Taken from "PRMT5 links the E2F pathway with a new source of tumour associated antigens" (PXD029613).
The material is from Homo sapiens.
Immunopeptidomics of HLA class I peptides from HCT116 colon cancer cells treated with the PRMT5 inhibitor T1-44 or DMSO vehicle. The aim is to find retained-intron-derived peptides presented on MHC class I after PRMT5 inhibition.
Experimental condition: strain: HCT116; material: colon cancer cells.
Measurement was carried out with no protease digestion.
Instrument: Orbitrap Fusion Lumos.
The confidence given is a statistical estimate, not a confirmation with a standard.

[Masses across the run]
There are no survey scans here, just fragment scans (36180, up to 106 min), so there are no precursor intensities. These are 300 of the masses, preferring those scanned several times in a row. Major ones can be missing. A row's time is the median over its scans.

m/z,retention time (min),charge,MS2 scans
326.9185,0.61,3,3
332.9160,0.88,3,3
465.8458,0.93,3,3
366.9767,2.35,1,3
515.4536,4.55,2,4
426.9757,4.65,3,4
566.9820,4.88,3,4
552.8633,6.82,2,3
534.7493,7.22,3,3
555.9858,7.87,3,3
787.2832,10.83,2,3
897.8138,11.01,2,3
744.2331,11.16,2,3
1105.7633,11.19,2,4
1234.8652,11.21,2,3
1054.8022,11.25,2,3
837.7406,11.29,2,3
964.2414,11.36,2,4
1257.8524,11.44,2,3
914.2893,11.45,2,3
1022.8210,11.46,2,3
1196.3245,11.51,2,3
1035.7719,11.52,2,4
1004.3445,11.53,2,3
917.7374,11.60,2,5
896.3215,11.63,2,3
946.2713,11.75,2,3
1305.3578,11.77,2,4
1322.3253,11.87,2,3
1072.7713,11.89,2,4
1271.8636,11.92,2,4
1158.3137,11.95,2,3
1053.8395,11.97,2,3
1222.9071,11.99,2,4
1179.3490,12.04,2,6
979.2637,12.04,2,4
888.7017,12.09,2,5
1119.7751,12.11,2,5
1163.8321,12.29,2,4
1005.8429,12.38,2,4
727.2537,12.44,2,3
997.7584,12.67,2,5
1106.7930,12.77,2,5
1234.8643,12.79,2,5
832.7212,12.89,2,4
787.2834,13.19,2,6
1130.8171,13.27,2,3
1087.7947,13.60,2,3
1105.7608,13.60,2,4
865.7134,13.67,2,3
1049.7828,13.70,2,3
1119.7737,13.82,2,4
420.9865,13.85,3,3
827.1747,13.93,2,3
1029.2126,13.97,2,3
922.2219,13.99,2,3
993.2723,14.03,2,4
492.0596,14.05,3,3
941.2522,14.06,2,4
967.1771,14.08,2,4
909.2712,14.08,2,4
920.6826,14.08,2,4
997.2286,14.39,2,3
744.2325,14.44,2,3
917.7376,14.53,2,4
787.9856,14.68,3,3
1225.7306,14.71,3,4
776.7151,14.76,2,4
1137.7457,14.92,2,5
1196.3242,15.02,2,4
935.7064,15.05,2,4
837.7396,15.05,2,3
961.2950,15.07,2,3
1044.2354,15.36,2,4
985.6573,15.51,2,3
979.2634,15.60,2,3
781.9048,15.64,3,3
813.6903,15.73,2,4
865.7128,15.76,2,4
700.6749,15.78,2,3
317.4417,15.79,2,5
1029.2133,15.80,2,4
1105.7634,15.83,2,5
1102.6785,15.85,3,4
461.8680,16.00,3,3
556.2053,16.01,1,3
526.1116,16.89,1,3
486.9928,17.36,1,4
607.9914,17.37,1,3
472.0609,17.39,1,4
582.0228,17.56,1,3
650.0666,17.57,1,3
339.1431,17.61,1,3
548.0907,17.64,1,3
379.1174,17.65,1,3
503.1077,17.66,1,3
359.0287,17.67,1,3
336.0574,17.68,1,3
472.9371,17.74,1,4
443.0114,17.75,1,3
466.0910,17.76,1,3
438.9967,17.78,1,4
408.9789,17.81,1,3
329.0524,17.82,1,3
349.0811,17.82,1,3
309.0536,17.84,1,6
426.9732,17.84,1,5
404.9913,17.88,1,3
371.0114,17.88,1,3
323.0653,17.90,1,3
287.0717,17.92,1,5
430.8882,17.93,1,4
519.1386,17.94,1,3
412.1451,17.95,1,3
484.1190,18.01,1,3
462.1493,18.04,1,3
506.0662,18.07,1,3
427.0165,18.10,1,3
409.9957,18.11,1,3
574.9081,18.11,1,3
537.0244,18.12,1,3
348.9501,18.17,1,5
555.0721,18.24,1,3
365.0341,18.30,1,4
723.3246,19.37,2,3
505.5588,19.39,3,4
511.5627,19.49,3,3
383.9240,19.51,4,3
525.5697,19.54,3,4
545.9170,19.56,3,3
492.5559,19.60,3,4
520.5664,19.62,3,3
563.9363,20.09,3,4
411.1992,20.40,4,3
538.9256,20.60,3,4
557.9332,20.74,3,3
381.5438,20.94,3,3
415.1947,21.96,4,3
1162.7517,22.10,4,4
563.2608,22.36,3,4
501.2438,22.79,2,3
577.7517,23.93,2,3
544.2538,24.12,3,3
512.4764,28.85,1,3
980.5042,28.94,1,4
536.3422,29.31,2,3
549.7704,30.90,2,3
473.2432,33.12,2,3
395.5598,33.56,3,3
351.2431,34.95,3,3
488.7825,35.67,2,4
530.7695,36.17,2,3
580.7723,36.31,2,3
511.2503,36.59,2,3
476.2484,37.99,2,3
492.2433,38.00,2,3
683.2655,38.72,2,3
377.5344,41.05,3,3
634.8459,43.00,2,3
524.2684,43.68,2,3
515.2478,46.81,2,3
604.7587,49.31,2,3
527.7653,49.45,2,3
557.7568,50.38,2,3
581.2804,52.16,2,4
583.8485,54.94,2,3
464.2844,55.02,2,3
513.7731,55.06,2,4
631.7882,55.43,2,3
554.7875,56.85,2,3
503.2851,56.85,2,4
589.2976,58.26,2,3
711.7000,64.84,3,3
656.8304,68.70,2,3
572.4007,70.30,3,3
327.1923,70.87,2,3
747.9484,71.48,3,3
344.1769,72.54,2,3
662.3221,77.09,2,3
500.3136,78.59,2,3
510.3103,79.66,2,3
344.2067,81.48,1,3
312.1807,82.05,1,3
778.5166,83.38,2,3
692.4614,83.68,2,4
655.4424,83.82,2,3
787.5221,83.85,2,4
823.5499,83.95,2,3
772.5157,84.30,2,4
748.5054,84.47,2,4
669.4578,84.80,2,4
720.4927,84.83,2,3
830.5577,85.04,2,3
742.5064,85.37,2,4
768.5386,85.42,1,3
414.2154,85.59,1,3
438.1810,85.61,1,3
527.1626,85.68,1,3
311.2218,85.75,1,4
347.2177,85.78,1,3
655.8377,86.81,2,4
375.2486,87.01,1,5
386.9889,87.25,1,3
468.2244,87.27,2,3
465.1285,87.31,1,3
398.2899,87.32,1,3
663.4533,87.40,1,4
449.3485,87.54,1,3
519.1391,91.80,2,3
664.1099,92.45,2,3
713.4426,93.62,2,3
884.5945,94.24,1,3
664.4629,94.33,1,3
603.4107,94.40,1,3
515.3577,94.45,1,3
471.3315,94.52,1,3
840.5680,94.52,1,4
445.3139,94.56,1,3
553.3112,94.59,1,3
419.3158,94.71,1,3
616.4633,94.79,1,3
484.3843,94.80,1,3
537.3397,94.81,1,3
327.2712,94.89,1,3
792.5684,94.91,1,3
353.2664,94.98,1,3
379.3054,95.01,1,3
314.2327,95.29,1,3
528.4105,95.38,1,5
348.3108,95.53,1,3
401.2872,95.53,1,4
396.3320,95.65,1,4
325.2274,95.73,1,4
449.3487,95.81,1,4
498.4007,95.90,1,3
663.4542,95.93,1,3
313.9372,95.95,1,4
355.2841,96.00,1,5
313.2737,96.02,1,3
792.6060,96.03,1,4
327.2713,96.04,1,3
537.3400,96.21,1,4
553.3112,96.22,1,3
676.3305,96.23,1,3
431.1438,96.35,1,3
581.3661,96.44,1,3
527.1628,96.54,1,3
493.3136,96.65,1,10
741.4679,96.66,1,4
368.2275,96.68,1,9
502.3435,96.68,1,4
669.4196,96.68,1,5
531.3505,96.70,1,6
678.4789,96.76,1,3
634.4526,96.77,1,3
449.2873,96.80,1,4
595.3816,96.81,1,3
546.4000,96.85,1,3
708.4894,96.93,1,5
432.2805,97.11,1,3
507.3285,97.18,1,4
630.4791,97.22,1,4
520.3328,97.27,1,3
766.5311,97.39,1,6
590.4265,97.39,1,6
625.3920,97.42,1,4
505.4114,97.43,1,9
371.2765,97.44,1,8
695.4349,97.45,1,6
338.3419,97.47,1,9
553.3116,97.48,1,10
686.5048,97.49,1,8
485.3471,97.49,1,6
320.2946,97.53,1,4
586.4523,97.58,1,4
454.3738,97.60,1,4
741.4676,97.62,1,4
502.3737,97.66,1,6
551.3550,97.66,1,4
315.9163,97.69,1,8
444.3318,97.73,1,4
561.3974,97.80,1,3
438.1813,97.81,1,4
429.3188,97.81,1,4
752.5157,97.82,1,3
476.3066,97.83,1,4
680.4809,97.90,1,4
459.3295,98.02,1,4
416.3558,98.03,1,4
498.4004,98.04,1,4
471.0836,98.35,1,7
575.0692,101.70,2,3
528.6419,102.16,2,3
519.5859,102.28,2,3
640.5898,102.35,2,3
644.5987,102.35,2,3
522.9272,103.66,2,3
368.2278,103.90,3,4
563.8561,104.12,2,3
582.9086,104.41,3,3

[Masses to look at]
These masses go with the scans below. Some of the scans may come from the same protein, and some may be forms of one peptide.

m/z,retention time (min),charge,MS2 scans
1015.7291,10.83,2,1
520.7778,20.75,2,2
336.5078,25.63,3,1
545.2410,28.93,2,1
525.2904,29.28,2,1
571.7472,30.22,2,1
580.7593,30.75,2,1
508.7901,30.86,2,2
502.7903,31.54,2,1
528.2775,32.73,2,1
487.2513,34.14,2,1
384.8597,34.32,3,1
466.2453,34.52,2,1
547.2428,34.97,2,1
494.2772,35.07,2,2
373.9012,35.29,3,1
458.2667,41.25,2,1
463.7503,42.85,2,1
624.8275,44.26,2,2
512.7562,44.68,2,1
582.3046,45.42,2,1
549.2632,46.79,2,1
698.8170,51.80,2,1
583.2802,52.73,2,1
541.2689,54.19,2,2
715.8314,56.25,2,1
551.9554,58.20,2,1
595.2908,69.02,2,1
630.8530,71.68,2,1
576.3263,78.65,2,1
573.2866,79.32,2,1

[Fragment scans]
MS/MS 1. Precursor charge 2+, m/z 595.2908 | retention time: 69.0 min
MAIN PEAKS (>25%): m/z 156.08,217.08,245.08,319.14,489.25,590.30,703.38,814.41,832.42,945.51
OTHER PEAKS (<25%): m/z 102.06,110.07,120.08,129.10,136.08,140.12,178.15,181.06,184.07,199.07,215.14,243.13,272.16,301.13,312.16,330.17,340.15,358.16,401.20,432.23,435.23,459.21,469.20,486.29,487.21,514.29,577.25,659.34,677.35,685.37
Likeliest peptide: no reliable match

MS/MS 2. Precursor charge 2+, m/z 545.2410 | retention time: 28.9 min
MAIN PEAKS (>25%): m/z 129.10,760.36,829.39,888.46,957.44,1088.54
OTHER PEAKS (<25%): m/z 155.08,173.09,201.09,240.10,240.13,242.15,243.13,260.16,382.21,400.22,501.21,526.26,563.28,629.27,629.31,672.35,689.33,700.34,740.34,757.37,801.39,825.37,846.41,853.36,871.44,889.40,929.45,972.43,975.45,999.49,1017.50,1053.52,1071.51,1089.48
Likeliest peptide: AESYHQHFA
Probability: 45%
Other possibilities: AEGGGGAGGSEQL 5%
Marked peaks, taking the likeliest candidate: y7 = 889.40, b2 = 201.09, b7 = 853.36, y8-NH3(2+) = 501.21, a2 = 173.09, a7 = 825.37, p = 1089.48
Probably co-isolated: AEKAYHEQL/2 at m/z 544.77, with y2 = 260.16, b4 = 400.22, y4 = 526.26, b5 = 563.28, y5 = 689.33, b6 = 700.34, y6 = 760.36, b7 = 829.39, y7 = 888.46, b8 = 957.44, y8 = 1017.50

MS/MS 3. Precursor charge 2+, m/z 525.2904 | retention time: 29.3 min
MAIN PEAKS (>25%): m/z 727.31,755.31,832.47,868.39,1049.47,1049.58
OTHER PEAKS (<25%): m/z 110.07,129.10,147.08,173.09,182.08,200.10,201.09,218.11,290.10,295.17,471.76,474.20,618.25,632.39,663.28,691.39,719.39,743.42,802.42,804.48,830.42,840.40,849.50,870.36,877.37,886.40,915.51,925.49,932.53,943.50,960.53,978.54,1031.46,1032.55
Likeliest peptide: AEKRAYLQA
Probability: 99%
Marked peaks: y2 = 218.11, y7 = 849.50, y8 = 978.54, b2 = 201.09, b6 = 719.39, b7 = 832.47, b8 = 960.53, y2-H2O = 200.10, b8-NH3 = 943.50, b8-H2O(2+) = 471.76, a2 = 173.09, a6 = 691.39, a7 = 804.48, a8 = 932.53, p = 1049.58
Probably co-isolated: SSDVSHQEY/2 at m/z 526.22, with y1 = 182.08, b3 = 290.10, y5 = 663.28, b8 = 870.36, y7 = 877.37

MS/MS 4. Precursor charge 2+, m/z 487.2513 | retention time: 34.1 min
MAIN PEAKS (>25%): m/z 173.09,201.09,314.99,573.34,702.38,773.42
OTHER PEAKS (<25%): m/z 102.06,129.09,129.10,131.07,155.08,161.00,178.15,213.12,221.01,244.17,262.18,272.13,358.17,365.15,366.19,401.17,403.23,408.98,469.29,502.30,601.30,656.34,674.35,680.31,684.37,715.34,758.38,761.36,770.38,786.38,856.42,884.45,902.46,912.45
Likeliest peptide: AEAEAVREV
Probability: 99%
Marked peaks: y3 = 403.23, y4 = 502.30, y5 = 573.34, y6 = 702.38, y7 = 773.42, y8 = 902.46, b2 = 201.09, b3 = 272.13, b4 = 401.17, b8 = 856.42, y6-H2O = 684.37, y8-H2O = 884.45, a2 = 173.09, immonium E = 102.06

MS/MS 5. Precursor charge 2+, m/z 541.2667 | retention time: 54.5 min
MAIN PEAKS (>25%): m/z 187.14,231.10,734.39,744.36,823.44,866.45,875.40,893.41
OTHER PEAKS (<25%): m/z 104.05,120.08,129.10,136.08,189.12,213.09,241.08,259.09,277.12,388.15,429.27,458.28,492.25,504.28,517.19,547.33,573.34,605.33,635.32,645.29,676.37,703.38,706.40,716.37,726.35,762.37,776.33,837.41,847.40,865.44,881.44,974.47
Likeliest peptide: EEFEKVMVA
Probability: 99%
Marked peaks: y2 = 189.12, y5 = 547.33, y6 = 676.37, y7 = 823.44, b2 = 259.09, b6 = 762.37, b7 = 893.41, b2-H2O = 241.08, b3-H2O = 388.15, b4-H2O = 517.19, b5-H2O = 645.29, b6-H2O = 744.36, b7-H2O = 875.40, b8-H2O = 974.47, a2 = 231.10, internal EF = 277.12, internal KVMV = 458.28, internal FEKV = 504.28, immonium M = 104.05, immonium F = 120.08

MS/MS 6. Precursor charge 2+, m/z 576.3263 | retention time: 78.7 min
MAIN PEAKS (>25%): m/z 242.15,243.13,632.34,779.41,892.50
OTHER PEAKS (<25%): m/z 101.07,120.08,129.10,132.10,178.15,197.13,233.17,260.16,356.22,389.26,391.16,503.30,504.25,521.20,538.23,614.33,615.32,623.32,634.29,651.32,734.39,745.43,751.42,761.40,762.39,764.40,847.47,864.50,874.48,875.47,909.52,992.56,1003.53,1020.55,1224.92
Likeliest peptide: KLFNEFIQL
Probability: 99%
Marked peaks: y1 = 132.10, y2 = 260.16, b3 = 389.26, b4 = 503.30, b5 = 632.34, b6 = 779.41, b7 = 892.50, b8 = 1020.55, y2-H2O = 242.15, y2-NH3 = 243.13, y3-NH3 = 356.22, b5-H2O = 614.33, b5-NH3 = 615.32, b6-H2O = 761.40, b6-NH3 = 762.39, b7-H2O = 874.48, b7-NH3 = 875.47, b8-NH3 = 1003.53, a6 = 751.42, a7 = 864.50, a8 = 992.56, internal FNE = 391.16, internal LFNE = 504.25, internal FNEF = 538.23, immonium Q = 101.07, immonium F = 120.08

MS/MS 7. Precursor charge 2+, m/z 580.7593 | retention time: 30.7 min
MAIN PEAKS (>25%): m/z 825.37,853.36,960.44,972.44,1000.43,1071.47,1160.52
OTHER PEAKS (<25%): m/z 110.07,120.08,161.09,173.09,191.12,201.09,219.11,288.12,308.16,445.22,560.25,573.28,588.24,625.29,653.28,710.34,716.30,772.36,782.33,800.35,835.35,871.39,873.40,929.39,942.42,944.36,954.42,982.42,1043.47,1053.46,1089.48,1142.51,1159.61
Likeliest peptide: AESYHQHFAA
Probability: 99%
Marked peaks: y2 = 161.09, y3 = 308.16, y4 = 445.22, y5 = 573.28, y6 = 710.34, y7 = 873.40, y8 = 960.44, y9 = 1089.48, b2 = 201.09, b3 = 288.12, b5 = 588.24, b6 = 716.30, b7 = 853.36, b8 = 1000.43, b9 = 1071.47, y8-H2O = 942.42, b7-H2O = 835.35, b8-H2O = 982.42, b9-H2O = 1053.46, a2 = 173.09, a5 = 560.25, a7 = 825.37, a8 = 972.44, a9 = 1043.47, p = 1160.52, internal FA-CO = 191.12, internal FA = 219.11, immonium H = 110.07, immonium F = 120.08

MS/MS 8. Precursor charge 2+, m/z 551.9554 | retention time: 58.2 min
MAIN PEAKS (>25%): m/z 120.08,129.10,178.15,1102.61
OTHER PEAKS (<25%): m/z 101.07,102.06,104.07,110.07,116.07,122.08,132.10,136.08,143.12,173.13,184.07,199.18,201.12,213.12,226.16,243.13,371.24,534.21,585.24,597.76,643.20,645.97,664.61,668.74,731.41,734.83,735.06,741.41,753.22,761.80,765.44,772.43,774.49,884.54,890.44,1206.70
Likeliest peptide: no reliable match

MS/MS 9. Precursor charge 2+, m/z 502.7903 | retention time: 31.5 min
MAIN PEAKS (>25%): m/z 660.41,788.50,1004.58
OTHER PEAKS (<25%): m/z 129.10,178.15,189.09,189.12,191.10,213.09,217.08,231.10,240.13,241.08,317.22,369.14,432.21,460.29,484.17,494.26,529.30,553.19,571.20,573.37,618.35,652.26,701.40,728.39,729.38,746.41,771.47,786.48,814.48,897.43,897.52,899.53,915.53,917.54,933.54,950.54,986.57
Likeliest peptide: SEKSIRITA
Probability: 99%
Marked peaks: y2 = 191.10, y4 = 460.29, y5 = 573.37, y6 = 660.41, y7 = 788.50, y8 = 917.54, b2 = 217.08, b4 = 432.21, b6 = 701.40, b7 = 814.48, b8 = 915.53, y7-NH3 = 771.47, y8-H2O = 899.53, b8-H2O = 897.52, a2 = 189.09, a7 = 786.48, p = 1004.58

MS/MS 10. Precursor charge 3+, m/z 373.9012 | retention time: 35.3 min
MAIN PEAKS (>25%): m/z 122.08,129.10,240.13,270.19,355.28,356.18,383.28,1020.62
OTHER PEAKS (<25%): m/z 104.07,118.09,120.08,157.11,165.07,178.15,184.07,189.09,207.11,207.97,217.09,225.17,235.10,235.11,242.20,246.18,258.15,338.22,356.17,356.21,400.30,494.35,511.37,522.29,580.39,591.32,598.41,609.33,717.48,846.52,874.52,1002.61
Likeliest peptide: RLIKSFEKV
Probability: 99%
Marked peaks: y1 = 118.09, y2 = 246.18, y4 = 522.29, y5 = 609.33, b2 = 270.19, b3 = 383.28, b4 = 511.37, b5 = 598.41, b7 = 874.52, b8 = 1002.61, y5-H2O = 591.32, b4-NH3 = 494.35, b5-H2O = 580.39, a2 = 242.20, a3 = 355.28, a7 = 846.52, internal SF-CO = 207.11, internal SF = 235.11, internal EK-H2O = 240.13, internal EK = 258.15, immonium F = 120.08

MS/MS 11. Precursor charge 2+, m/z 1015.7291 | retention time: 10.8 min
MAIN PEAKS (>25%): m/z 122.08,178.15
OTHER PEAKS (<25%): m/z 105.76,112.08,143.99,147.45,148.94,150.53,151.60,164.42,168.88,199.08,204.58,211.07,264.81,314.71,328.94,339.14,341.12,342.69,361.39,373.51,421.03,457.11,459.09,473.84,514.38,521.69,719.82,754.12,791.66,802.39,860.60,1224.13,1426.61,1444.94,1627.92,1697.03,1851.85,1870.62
Likeliest peptide: none found

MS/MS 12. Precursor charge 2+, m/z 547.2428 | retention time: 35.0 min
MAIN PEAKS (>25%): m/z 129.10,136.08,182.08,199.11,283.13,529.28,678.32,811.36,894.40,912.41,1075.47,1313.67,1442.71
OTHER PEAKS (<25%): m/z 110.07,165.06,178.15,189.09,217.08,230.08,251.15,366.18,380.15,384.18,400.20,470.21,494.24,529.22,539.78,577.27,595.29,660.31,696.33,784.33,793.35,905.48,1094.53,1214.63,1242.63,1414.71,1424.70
Likeliest peptide: HLDQTTDTY
Probability: 99%
Marked peaks: y1 = 182.08, y2 = 283.13, b2 = 251.15, b3 = 366.18, b4 = 494.24, b5 = 595.29, b6 = 696.33, b7 = 811.36, b8 = 912.41, y3-H2O = 380.15, b5-H2O = 577.27, b6-H2O = 678.32, b7-H2O = 793.35, b8-H2O = 894.40, internal TD-CO = 189.09, internal TD = 217.08, immonium H = 110.07, immonium Y = 136.08

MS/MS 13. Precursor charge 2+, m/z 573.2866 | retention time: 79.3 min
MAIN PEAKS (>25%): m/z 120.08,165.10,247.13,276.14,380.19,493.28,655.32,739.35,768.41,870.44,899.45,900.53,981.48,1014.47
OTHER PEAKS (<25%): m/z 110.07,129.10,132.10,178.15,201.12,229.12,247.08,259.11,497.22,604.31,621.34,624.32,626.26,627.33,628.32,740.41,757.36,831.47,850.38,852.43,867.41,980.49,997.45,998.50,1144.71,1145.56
Likeliest peptide: FQLEHIMDL
Probability: 99%
Marked peaks: y1 = 132.10, y2 = 247.13, y5 = 628.32, y6 = 757.36, y7 = 870.44, y8 = 998.50, b2 = 276.14, b5 = 655.32, b6 = 768.41, b7 = 899.45, b8 = 1014.47, y2-H2O = 229.12, y6-H2O = 739.35, y7-H2O = 852.43, y8-H2O = 980.49, y8-NH3 = 981.48, b2-NH3 = 259.11, b8-NH3 = 997.45, a5 = 627.33, a6 = 740.41, internal MD = 247.08, internal LEH = 380.19, internal LEHI = 493.28, internal HIMD = 497.22, immonium H = 110.07, immonium F = 120.08

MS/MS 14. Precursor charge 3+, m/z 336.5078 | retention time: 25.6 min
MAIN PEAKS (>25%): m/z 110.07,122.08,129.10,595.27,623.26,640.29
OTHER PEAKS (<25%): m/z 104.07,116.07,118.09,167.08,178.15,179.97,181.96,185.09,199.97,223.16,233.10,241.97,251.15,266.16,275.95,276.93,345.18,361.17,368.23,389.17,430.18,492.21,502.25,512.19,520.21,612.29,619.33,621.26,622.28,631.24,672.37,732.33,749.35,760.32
Likeliest peptide: KEMGGHHIV
Probability: 99%
Marked peaks: y1 = 118.09, y3 = 368.23, y6 = 619.33, b6 = 640.29, b6-H2O = 622.28, b6-NH3 = 623.26, b7-NH3 = 760.32, a6 = 612.29, internal GGHH = 389.17, immonium H = 110.07

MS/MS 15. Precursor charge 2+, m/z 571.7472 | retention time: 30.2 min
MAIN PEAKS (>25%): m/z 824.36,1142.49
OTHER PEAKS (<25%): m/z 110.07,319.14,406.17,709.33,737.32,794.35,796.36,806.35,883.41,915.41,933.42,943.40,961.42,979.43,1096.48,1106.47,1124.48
Likeliest peptide: GSDRSSFSHY
Probability: 90%
Marked peaks: y2 = 319.14, y3 = 406.17, y7 = 883.41, b7 = 737.32, b8 = 824.36, b9 = 961.42, b8-H2O = 806.35, b9-H2O = 943.40, a7 = 709.33, a8 = 796.36, a9 = 933.42, p = 1142.49, immonium H = 110.07

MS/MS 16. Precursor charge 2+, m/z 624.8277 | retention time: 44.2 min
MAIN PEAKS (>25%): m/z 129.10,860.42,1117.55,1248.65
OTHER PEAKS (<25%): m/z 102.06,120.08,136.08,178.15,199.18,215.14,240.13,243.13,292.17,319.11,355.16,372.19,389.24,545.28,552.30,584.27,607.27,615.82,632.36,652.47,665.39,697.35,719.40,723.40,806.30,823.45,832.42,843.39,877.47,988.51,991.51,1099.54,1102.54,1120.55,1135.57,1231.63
Likeliest peptide: KENPDIYKEL
Probability: 99%
Marked peaks: y3 = 389.24, y4 = 552.30, y5 = 665.39, y7 = 877.47, y8 = 991.51, y9 = 1120.55, b3 = 372.19, b5 = 584.27, b6 = 697.35, b7 = 860.42, b8 = 988.51, b9 = 1117.55, y2-H2O = 243.13, y9-H2O = 1102.54, b2-H2O = 240.13, b3-NH3 = 355.16, b7-NH3 = 843.39, b9-H2O = 1099.54, a7 = 832.42, p-H2O(2+) = 615.82, p = 1248.65, internal YK = 292.17, immonium E = 102.06, immonium Y = 136.08

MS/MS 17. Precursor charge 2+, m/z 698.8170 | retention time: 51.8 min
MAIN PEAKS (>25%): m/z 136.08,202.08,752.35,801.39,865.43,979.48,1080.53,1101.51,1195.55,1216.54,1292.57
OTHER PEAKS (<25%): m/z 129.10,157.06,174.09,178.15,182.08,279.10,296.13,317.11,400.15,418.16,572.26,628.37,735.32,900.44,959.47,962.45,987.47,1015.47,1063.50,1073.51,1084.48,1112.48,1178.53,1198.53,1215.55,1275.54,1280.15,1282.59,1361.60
Likeliest peptide: NSDTNIRWNNY
Probability: 99%
Marked peaks: y1 = 182.08, y2 = 296.13, y5 = 752.35, y6 = 865.43, y7 = 979.48, y8 = 1080.53, y9 = 1195.55, y10 = 1282.59, b2 = 202.08, b3 = 317.11, b4 = 418.16, b7 = 801.39, b8 = 987.47, b9 = 1101.51, b10 = 1215.55, y2-NH3 = 279.10, y5-NH3 = 735.32, y7-NH3 = 962.45, y8-NH3 = 1063.50, y9-NH3 = 1178.53, b4-H2O = 400.15, b9-NH3 = 1084.48, b10-NH3 = 1198.53, a2 = 174.09, a8 = 959.47, a9 = 1073.51, immonium Y = 136.08

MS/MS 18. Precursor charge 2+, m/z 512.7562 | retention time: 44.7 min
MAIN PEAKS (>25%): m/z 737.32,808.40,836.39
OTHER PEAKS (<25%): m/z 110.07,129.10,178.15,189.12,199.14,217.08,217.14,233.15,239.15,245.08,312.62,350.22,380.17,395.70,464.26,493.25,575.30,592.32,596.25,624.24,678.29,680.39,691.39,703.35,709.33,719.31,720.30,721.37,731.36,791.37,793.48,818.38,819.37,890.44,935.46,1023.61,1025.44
Likeliest peptide: DEQNHLVVA
Probability: 99%
Marked peaks: y2 = 189.12, b2 = 245.08, b5 = 624.24, b5(2+) = 312.62, b6 = 737.32, b7 = 836.39, b8 = 935.46, b6-H2O = 719.31, b6-NH3 = 720.30, b7-H2O = 818.38, b7-NH3 = 819.37, a2 = 217.08, a5 = 596.25, a6 = 709.33, a7 = 808.40, internal VV = 199.14, internal HLV = 350.22, internal QNH = 380.17, internal NHLV = 464.26, internal QNHL = 493.25, immonium H = 110.07

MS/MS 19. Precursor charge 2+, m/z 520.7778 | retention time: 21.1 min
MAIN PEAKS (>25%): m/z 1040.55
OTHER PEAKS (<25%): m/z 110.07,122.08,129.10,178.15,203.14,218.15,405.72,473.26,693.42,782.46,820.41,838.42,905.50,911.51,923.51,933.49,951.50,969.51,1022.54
Likeliest peptide: EEARKSHLA
Probability: 99%
Marked peaks: y2 = 203.14, y7 = 782.46, y8 = 911.51, b7 = 838.42, b8 = 951.50, y6-H2O = 693.42, b7-H2O = 820.41, b8-H2O = 933.49, a8 = 923.51, p = 1040.55, immonium H = 110.07

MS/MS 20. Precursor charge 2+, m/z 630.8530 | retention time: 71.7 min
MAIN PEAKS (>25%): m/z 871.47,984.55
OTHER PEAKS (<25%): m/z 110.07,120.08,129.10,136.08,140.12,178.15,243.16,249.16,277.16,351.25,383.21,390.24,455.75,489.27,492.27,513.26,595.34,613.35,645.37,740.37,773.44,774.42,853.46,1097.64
Likeliest peptide: YLLPERPPYL
Probability: 99%
Marked peaks: y4 = 489.27, y5 = 645.37, y6 = 774.42, y7 = 871.47, y8 = 984.55, y9 = 1097.64, b2 = 277.16, b3 = 390.24, y7-H2O = 853.46, a2 = 249.16, internal PER = 383.21, internal PERPPY = 740.37, immonium Y = 136.08

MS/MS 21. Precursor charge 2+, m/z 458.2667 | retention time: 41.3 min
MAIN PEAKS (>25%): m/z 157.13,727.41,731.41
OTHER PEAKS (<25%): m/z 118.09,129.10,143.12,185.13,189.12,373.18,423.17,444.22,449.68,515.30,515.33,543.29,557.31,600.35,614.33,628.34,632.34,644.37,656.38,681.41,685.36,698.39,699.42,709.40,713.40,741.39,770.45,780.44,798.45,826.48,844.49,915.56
Likeliest peptide: ALSERAVAV
Probability: 99%
Marked peaks: y1 = 118.09, y2 = 189.12, y5 = 515.33, y6 = 644.37, y7 = 731.41, y8 = 844.49, b2 = 185.13, b5 = 557.31, b6 = 628.34, b7 = 727.41, b8 = 798.45, y7-H2O = 713.40, y8-H2O = 826.48, b7-H2O = 709.40, b8-H2O = 780.44, a2 = 157.13, a6 = 600.35, a7 = 699.42, a8 = 770.45, internal SER = 373.18, internal SERA = 444.22

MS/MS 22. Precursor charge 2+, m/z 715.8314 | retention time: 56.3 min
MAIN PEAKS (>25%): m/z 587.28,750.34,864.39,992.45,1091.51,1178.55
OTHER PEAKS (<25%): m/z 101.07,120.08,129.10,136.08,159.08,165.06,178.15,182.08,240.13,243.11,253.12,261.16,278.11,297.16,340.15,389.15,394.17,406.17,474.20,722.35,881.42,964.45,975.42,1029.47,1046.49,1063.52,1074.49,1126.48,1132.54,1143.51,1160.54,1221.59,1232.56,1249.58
Likeliest peptide: RSDDIYNQVSAY
Probability: 99%
Marked peaks: y1 = 182.08, y2 = 253.12, y3 = 340.15, b4 = 474.20, b5 = 587.28, b6 = 750.34, b7 = 864.39, b8 = 992.45, b9 = 1091.51, b10 = 1178.55, b11 = 1249.58, b8-NH3 = 975.42, b9-NH3 = 1074.49, b10-H2O = 1160.54, b11-NH3 = 1232.56, a6 = 722.35, a8 = 964.45, a9 = 1063.52, a11 = 1221.59, internal SA = 159.08, internal NQ = 243.11, internal YN = 278.11, internal YNQ = 406.17, immonium Q = 101.07, immonium Y = 136.08

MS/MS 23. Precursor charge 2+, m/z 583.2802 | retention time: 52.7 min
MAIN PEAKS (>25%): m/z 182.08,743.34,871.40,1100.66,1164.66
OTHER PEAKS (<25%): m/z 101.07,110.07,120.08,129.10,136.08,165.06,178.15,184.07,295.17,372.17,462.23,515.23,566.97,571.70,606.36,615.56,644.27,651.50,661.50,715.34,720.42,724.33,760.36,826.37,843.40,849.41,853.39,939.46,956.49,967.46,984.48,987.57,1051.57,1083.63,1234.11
Likeliest peptide: FTEHEVQIY
Probability: 95%
Marked peaks: y1 = 182.08, y2 = 295.17, b4 = 515.23, b5 = 644.27, b6 = 743.34, b6(2+) = 372.17, b7 = 871.40, b8 = 984.48, b7-H2O = 853.39, b8-NH3 = 967.46, a6 = 715.34, a7 = 843.40, a8 = 956.49, immonium Q = 101.07, immonium H = 110.07, immonium F = 120.08, immonium Y = 136.08

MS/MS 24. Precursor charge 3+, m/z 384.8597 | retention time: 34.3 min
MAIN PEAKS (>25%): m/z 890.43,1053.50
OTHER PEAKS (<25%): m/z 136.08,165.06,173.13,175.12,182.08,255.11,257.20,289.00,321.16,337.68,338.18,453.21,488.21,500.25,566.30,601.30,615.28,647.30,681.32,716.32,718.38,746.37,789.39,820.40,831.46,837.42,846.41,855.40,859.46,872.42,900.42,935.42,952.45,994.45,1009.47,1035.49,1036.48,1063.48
Likeliest peptide: VTDRDIDRY
Probability: 99%
Marked peaks: y1 = 182.08, y2 = 338.18, y3 = 453.21, y4 = 566.30, y5 = 681.32, y6 = 837.42, y7 = 952.45, y8 = 1053.50, y2-NH3 = 321.16, y6-NH3 = 820.40, y7-NH3 = 935.42, y8-H2O = 1035.49, y8-NH3 = 1036.48, a2 = 173.13, internal TDRD = 488.21, internal DRDI = 500.25, immonium Y = 136.08

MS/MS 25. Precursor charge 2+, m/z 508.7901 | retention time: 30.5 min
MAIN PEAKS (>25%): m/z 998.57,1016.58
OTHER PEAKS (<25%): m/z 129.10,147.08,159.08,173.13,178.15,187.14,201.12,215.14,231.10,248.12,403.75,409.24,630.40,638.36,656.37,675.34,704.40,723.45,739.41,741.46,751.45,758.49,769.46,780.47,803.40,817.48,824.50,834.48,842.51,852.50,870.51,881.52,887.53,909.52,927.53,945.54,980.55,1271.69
Likeliest peptide: EEKRLITGA
Probability: 99%
Marked peaks: y2 = 147.08, y3 = 248.12, y6 = 630.40, y7 = 758.49, y8 = 887.53, b5 = 656.37, b6 = 769.46, b7 = 870.51, b8 = 927.53, y7-NH3 = 741.46, b5-H2O = 638.36, b6-H2O = 751.45, b7-H2O = 852.50, b8-H2O = 909.52, a2 = 231.10, a7 = 842.51, p = 1016.58

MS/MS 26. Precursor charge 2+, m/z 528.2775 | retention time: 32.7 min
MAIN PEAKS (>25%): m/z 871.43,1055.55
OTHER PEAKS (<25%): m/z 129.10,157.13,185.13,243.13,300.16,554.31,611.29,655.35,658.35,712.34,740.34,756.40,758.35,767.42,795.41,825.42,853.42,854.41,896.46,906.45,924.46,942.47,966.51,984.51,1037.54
Likeliest peptide: ALDTTRHEL
Probability: 99%
Marked peaks: y4 = 554.31, y5 = 655.35, y6 = 756.40, y7 = 871.43, y8 = 984.51, b2 = 185.13, b3 = 300.16, b6 = 658.35, b7 = 795.41, b8 = 924.46, y2-H2O = 243.13, y7-H2O = 853.42, y7-NH3 = 854.41, y8-H2O = 966.51, b8-H2O = 906.45, a2 = 157.13, a7 = 767.42, a8 = 896.46, p = 1055.55

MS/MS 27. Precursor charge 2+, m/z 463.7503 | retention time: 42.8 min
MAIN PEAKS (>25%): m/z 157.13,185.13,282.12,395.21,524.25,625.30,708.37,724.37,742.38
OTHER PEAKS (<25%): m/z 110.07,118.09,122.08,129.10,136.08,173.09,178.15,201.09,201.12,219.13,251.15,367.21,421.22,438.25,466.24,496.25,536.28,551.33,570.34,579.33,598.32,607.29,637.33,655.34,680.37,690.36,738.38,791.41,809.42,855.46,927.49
Likeliest peptide: ALSGHLETV
Probability: 99%
Marked peaks: y1 = 118.09, y2 = 219.13, y5 = 598.32, y6 = 655.34, y7 = 742.38, y8 = 855.46, b2 = 185.13, b5 = 466.24, b6 = 579.33, b7 = 708.37, b8 = 809.42, y2-H2O = 201.12, y6-H2O = 637.33, y7-H2O = 724.37, b7-H2O = 690.36, b8-H2O = 791.41, a2 = 157.13, a5 = 438.25, a6 = 551.33, a7 = 680.37, internal HL = 251.15, internal SGH = 282.12, internal LSGH = 395.21, immonium H = 110.07

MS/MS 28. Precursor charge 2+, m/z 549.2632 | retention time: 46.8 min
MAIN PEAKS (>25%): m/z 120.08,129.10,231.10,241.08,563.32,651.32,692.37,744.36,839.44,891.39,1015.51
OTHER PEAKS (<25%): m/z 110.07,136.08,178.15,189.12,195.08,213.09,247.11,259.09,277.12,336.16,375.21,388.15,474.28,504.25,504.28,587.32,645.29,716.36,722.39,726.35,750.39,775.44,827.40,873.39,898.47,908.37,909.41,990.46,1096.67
Compared with scan 5, this peptide measures about 15.99 Da heavier. The peaks in common include scan 5's b2 and y2. Moved by the same mass: scan 5's b7 to 909.41, y5 to 563.32, y6 to 692.37, y7 to 839.44.
Likeliest peptide: EEFEKVM(+15.99)VA
Probability: 99%
Marked peaks: y2 = 189.12, y3 = 336.16, y5 = 563.32, y6 = 692.37, y7 = 839.44, b2 = 259.09, b7 = 909.41, y7-CH4SO = 775.44, b2-H2O = 241.08, b3-H2O = 388.15, b5-H2O = 645.29, b6-H2O = 744.36, b7-H2O = 891.39, b8-H2O = 990.46, a2 = 231.10, internal VM(+15.99) = 247.11, internal EF = 277.12, internal KVM(+15.99) = 375.21, internal KVM(+15.99)V = 474.28, internal EKVM(+15.99) = 504.25, internal FEKV = 504.28, immonium F = 120.08

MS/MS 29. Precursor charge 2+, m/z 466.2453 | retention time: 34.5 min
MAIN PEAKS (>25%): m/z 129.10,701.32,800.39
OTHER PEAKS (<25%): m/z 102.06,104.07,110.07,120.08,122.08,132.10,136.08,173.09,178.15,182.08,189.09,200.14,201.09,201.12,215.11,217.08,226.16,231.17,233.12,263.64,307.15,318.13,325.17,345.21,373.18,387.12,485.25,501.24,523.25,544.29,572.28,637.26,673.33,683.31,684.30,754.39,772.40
Likeliest peptide: SERQAEVL
Probability: 99%
Marked peaks: y1 = 132.10, y2 = 231.17, b2 = 217.08, b3 = 373.18, b4 = 501.24, b5 = 572.28, b6 = 701.32, b7 = 800.39, b6-H2O = 683.31, b6-NH3 = 684.30, a2 = 189.09, a5 = 544.29, a6 = 673.33, a7 = 772.40, internal AE-CO = 173.09, internal AE = 201.09, internal ERQA = 485.25, immonium E = 102.06

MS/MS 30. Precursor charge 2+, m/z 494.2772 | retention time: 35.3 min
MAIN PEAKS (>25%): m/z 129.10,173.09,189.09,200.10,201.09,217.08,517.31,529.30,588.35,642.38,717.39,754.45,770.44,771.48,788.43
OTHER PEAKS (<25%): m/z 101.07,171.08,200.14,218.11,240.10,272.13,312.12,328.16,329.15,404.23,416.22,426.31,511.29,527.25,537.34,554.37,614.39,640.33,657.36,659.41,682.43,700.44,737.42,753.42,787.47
Likeliest peptide: SEAKIIQQA
Probability: 99%
Marked peaks: y2 = 218.11, y6 = 700.44, y7 = 771.48, b2 = 217.08, b4 = 416.22, b5 = 529.30, b6 = 642.38, b7 = 770.44, y2-H2O = 200.10, y2-NH3 = 201.09, y3-H2O = 328.16, y3-NH3 = 329.15, y7-NH3 = 754.45, b5-H2O = 511.29, b7-NH3 = 753.42, a2 = 189.09, a6 = 614.39, internal AK = 200.14, internal AKII = 426.31, immonium Q = 101.07
Probably co-isolated: AEAEALARSA/2 at m/z 494.76, with b3 = 272.13, y4 = 404.23, y5 = 517.31, y6 = 588.35, y7 = 717.39, y8 = 788.43

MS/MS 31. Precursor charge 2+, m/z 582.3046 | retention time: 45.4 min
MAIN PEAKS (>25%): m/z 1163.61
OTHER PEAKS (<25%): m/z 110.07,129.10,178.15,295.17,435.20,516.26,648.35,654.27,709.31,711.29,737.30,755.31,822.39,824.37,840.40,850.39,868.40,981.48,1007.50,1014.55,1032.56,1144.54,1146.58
Likeliest peptide: RMIDIQTRM
Probability: 90%
Marked peaks: y5 = 648.35, y8 = 1007.50, b4 = 516.26, b8 = 1014.55, p = 1163.61
Probably co-isolated: HSEYHTLLY/2 at m/z 581.78, with y2 = 295.17, b5 = 654.27, b6 = 755.31, b7 = 868.40, b8 = 981.48

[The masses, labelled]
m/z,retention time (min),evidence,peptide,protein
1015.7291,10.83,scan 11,unknown,-
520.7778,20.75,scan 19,EEARKSHLA,ACIN1
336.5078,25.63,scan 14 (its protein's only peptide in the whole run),KEMGGHHIV,HPRT1 (rests on one peptide)
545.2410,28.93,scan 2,AESYHQHFA (only a guess),"TNFAIP2, if the peptide is right"
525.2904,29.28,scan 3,AEKRAYLQA,FASN
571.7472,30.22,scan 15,GSDRSSFSHY,SERBP1
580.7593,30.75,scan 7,AESYHQHFAA,TNFAIP2
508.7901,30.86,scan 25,EEKRLITGA,WDR3
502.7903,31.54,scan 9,SEKSIRITA,RANBP3
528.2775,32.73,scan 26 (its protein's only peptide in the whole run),ALDTTRHEL,HAUS8 (rests on one peptide)
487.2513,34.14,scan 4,AEAEAVREV,CRNKL1
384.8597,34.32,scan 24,VTDRDIDRY,ESPL1
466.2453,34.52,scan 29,SERQAEVL,PRPF4
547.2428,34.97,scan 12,HLDQTTDTY,ESPL1
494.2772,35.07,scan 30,SEAKIIQQA,ACACA (or a close relative)
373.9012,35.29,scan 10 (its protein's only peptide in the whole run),RLIKSFEKV,MORC4 (rests on one peptide)
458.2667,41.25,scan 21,ALSERAVAV,PSMD14
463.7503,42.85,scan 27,ALSGHLETV,ANXA2 (or a close relative)
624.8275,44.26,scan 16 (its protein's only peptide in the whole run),KENPDIYKEL,WBP11 (rests on one peptide)
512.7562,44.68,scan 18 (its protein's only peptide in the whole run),DEQNHLVVA,RBBP7 (rests on one peptide)
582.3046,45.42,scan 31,RMIDIQTRM,BUD23
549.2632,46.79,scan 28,EEFEKVM(+15.99)VA,DYNC1H1
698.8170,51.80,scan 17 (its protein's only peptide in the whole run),NSDTNIRWNNY,THAP12 (rests on one peptide)
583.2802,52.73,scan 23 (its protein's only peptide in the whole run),FTEHEVQIY,RPS6KA5 (rests on one peptide)
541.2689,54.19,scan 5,EEFEKVMVA,DYNC1H1
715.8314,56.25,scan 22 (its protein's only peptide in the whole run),RSDDIYNQVSAY,WASHC5 (rests on one peptide)
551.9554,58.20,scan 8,unknown,-
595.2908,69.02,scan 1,unknown,-
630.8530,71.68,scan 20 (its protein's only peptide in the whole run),YLLPERPPYL,ERRFI1 (rests on one peptide)
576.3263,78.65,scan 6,KLFNEFIQL,WDR3
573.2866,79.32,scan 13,FQLEHIMDL,DYNC1H1

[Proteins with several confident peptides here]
- Scans 5, 13 and 28: 2 peptides of Cytoplasmic dynein 1 heavy chain 1 (DYNC1H1, Q14204). These scans cover residues 407-415 and 2441-2449 of its 4646 residues.
- Scans 6 and 25: 2 peptides of WD repeat-containing protein 3 (WDR3, Q9UNX4). These scans cover residues 202-210 and 837-845 of its 943 residues.
- Scans 12 and 24: 2 peptides of Separin (ESPL1, Q14674). These scans cover residues 845-853 and 2064-2072 of its 2120 residues.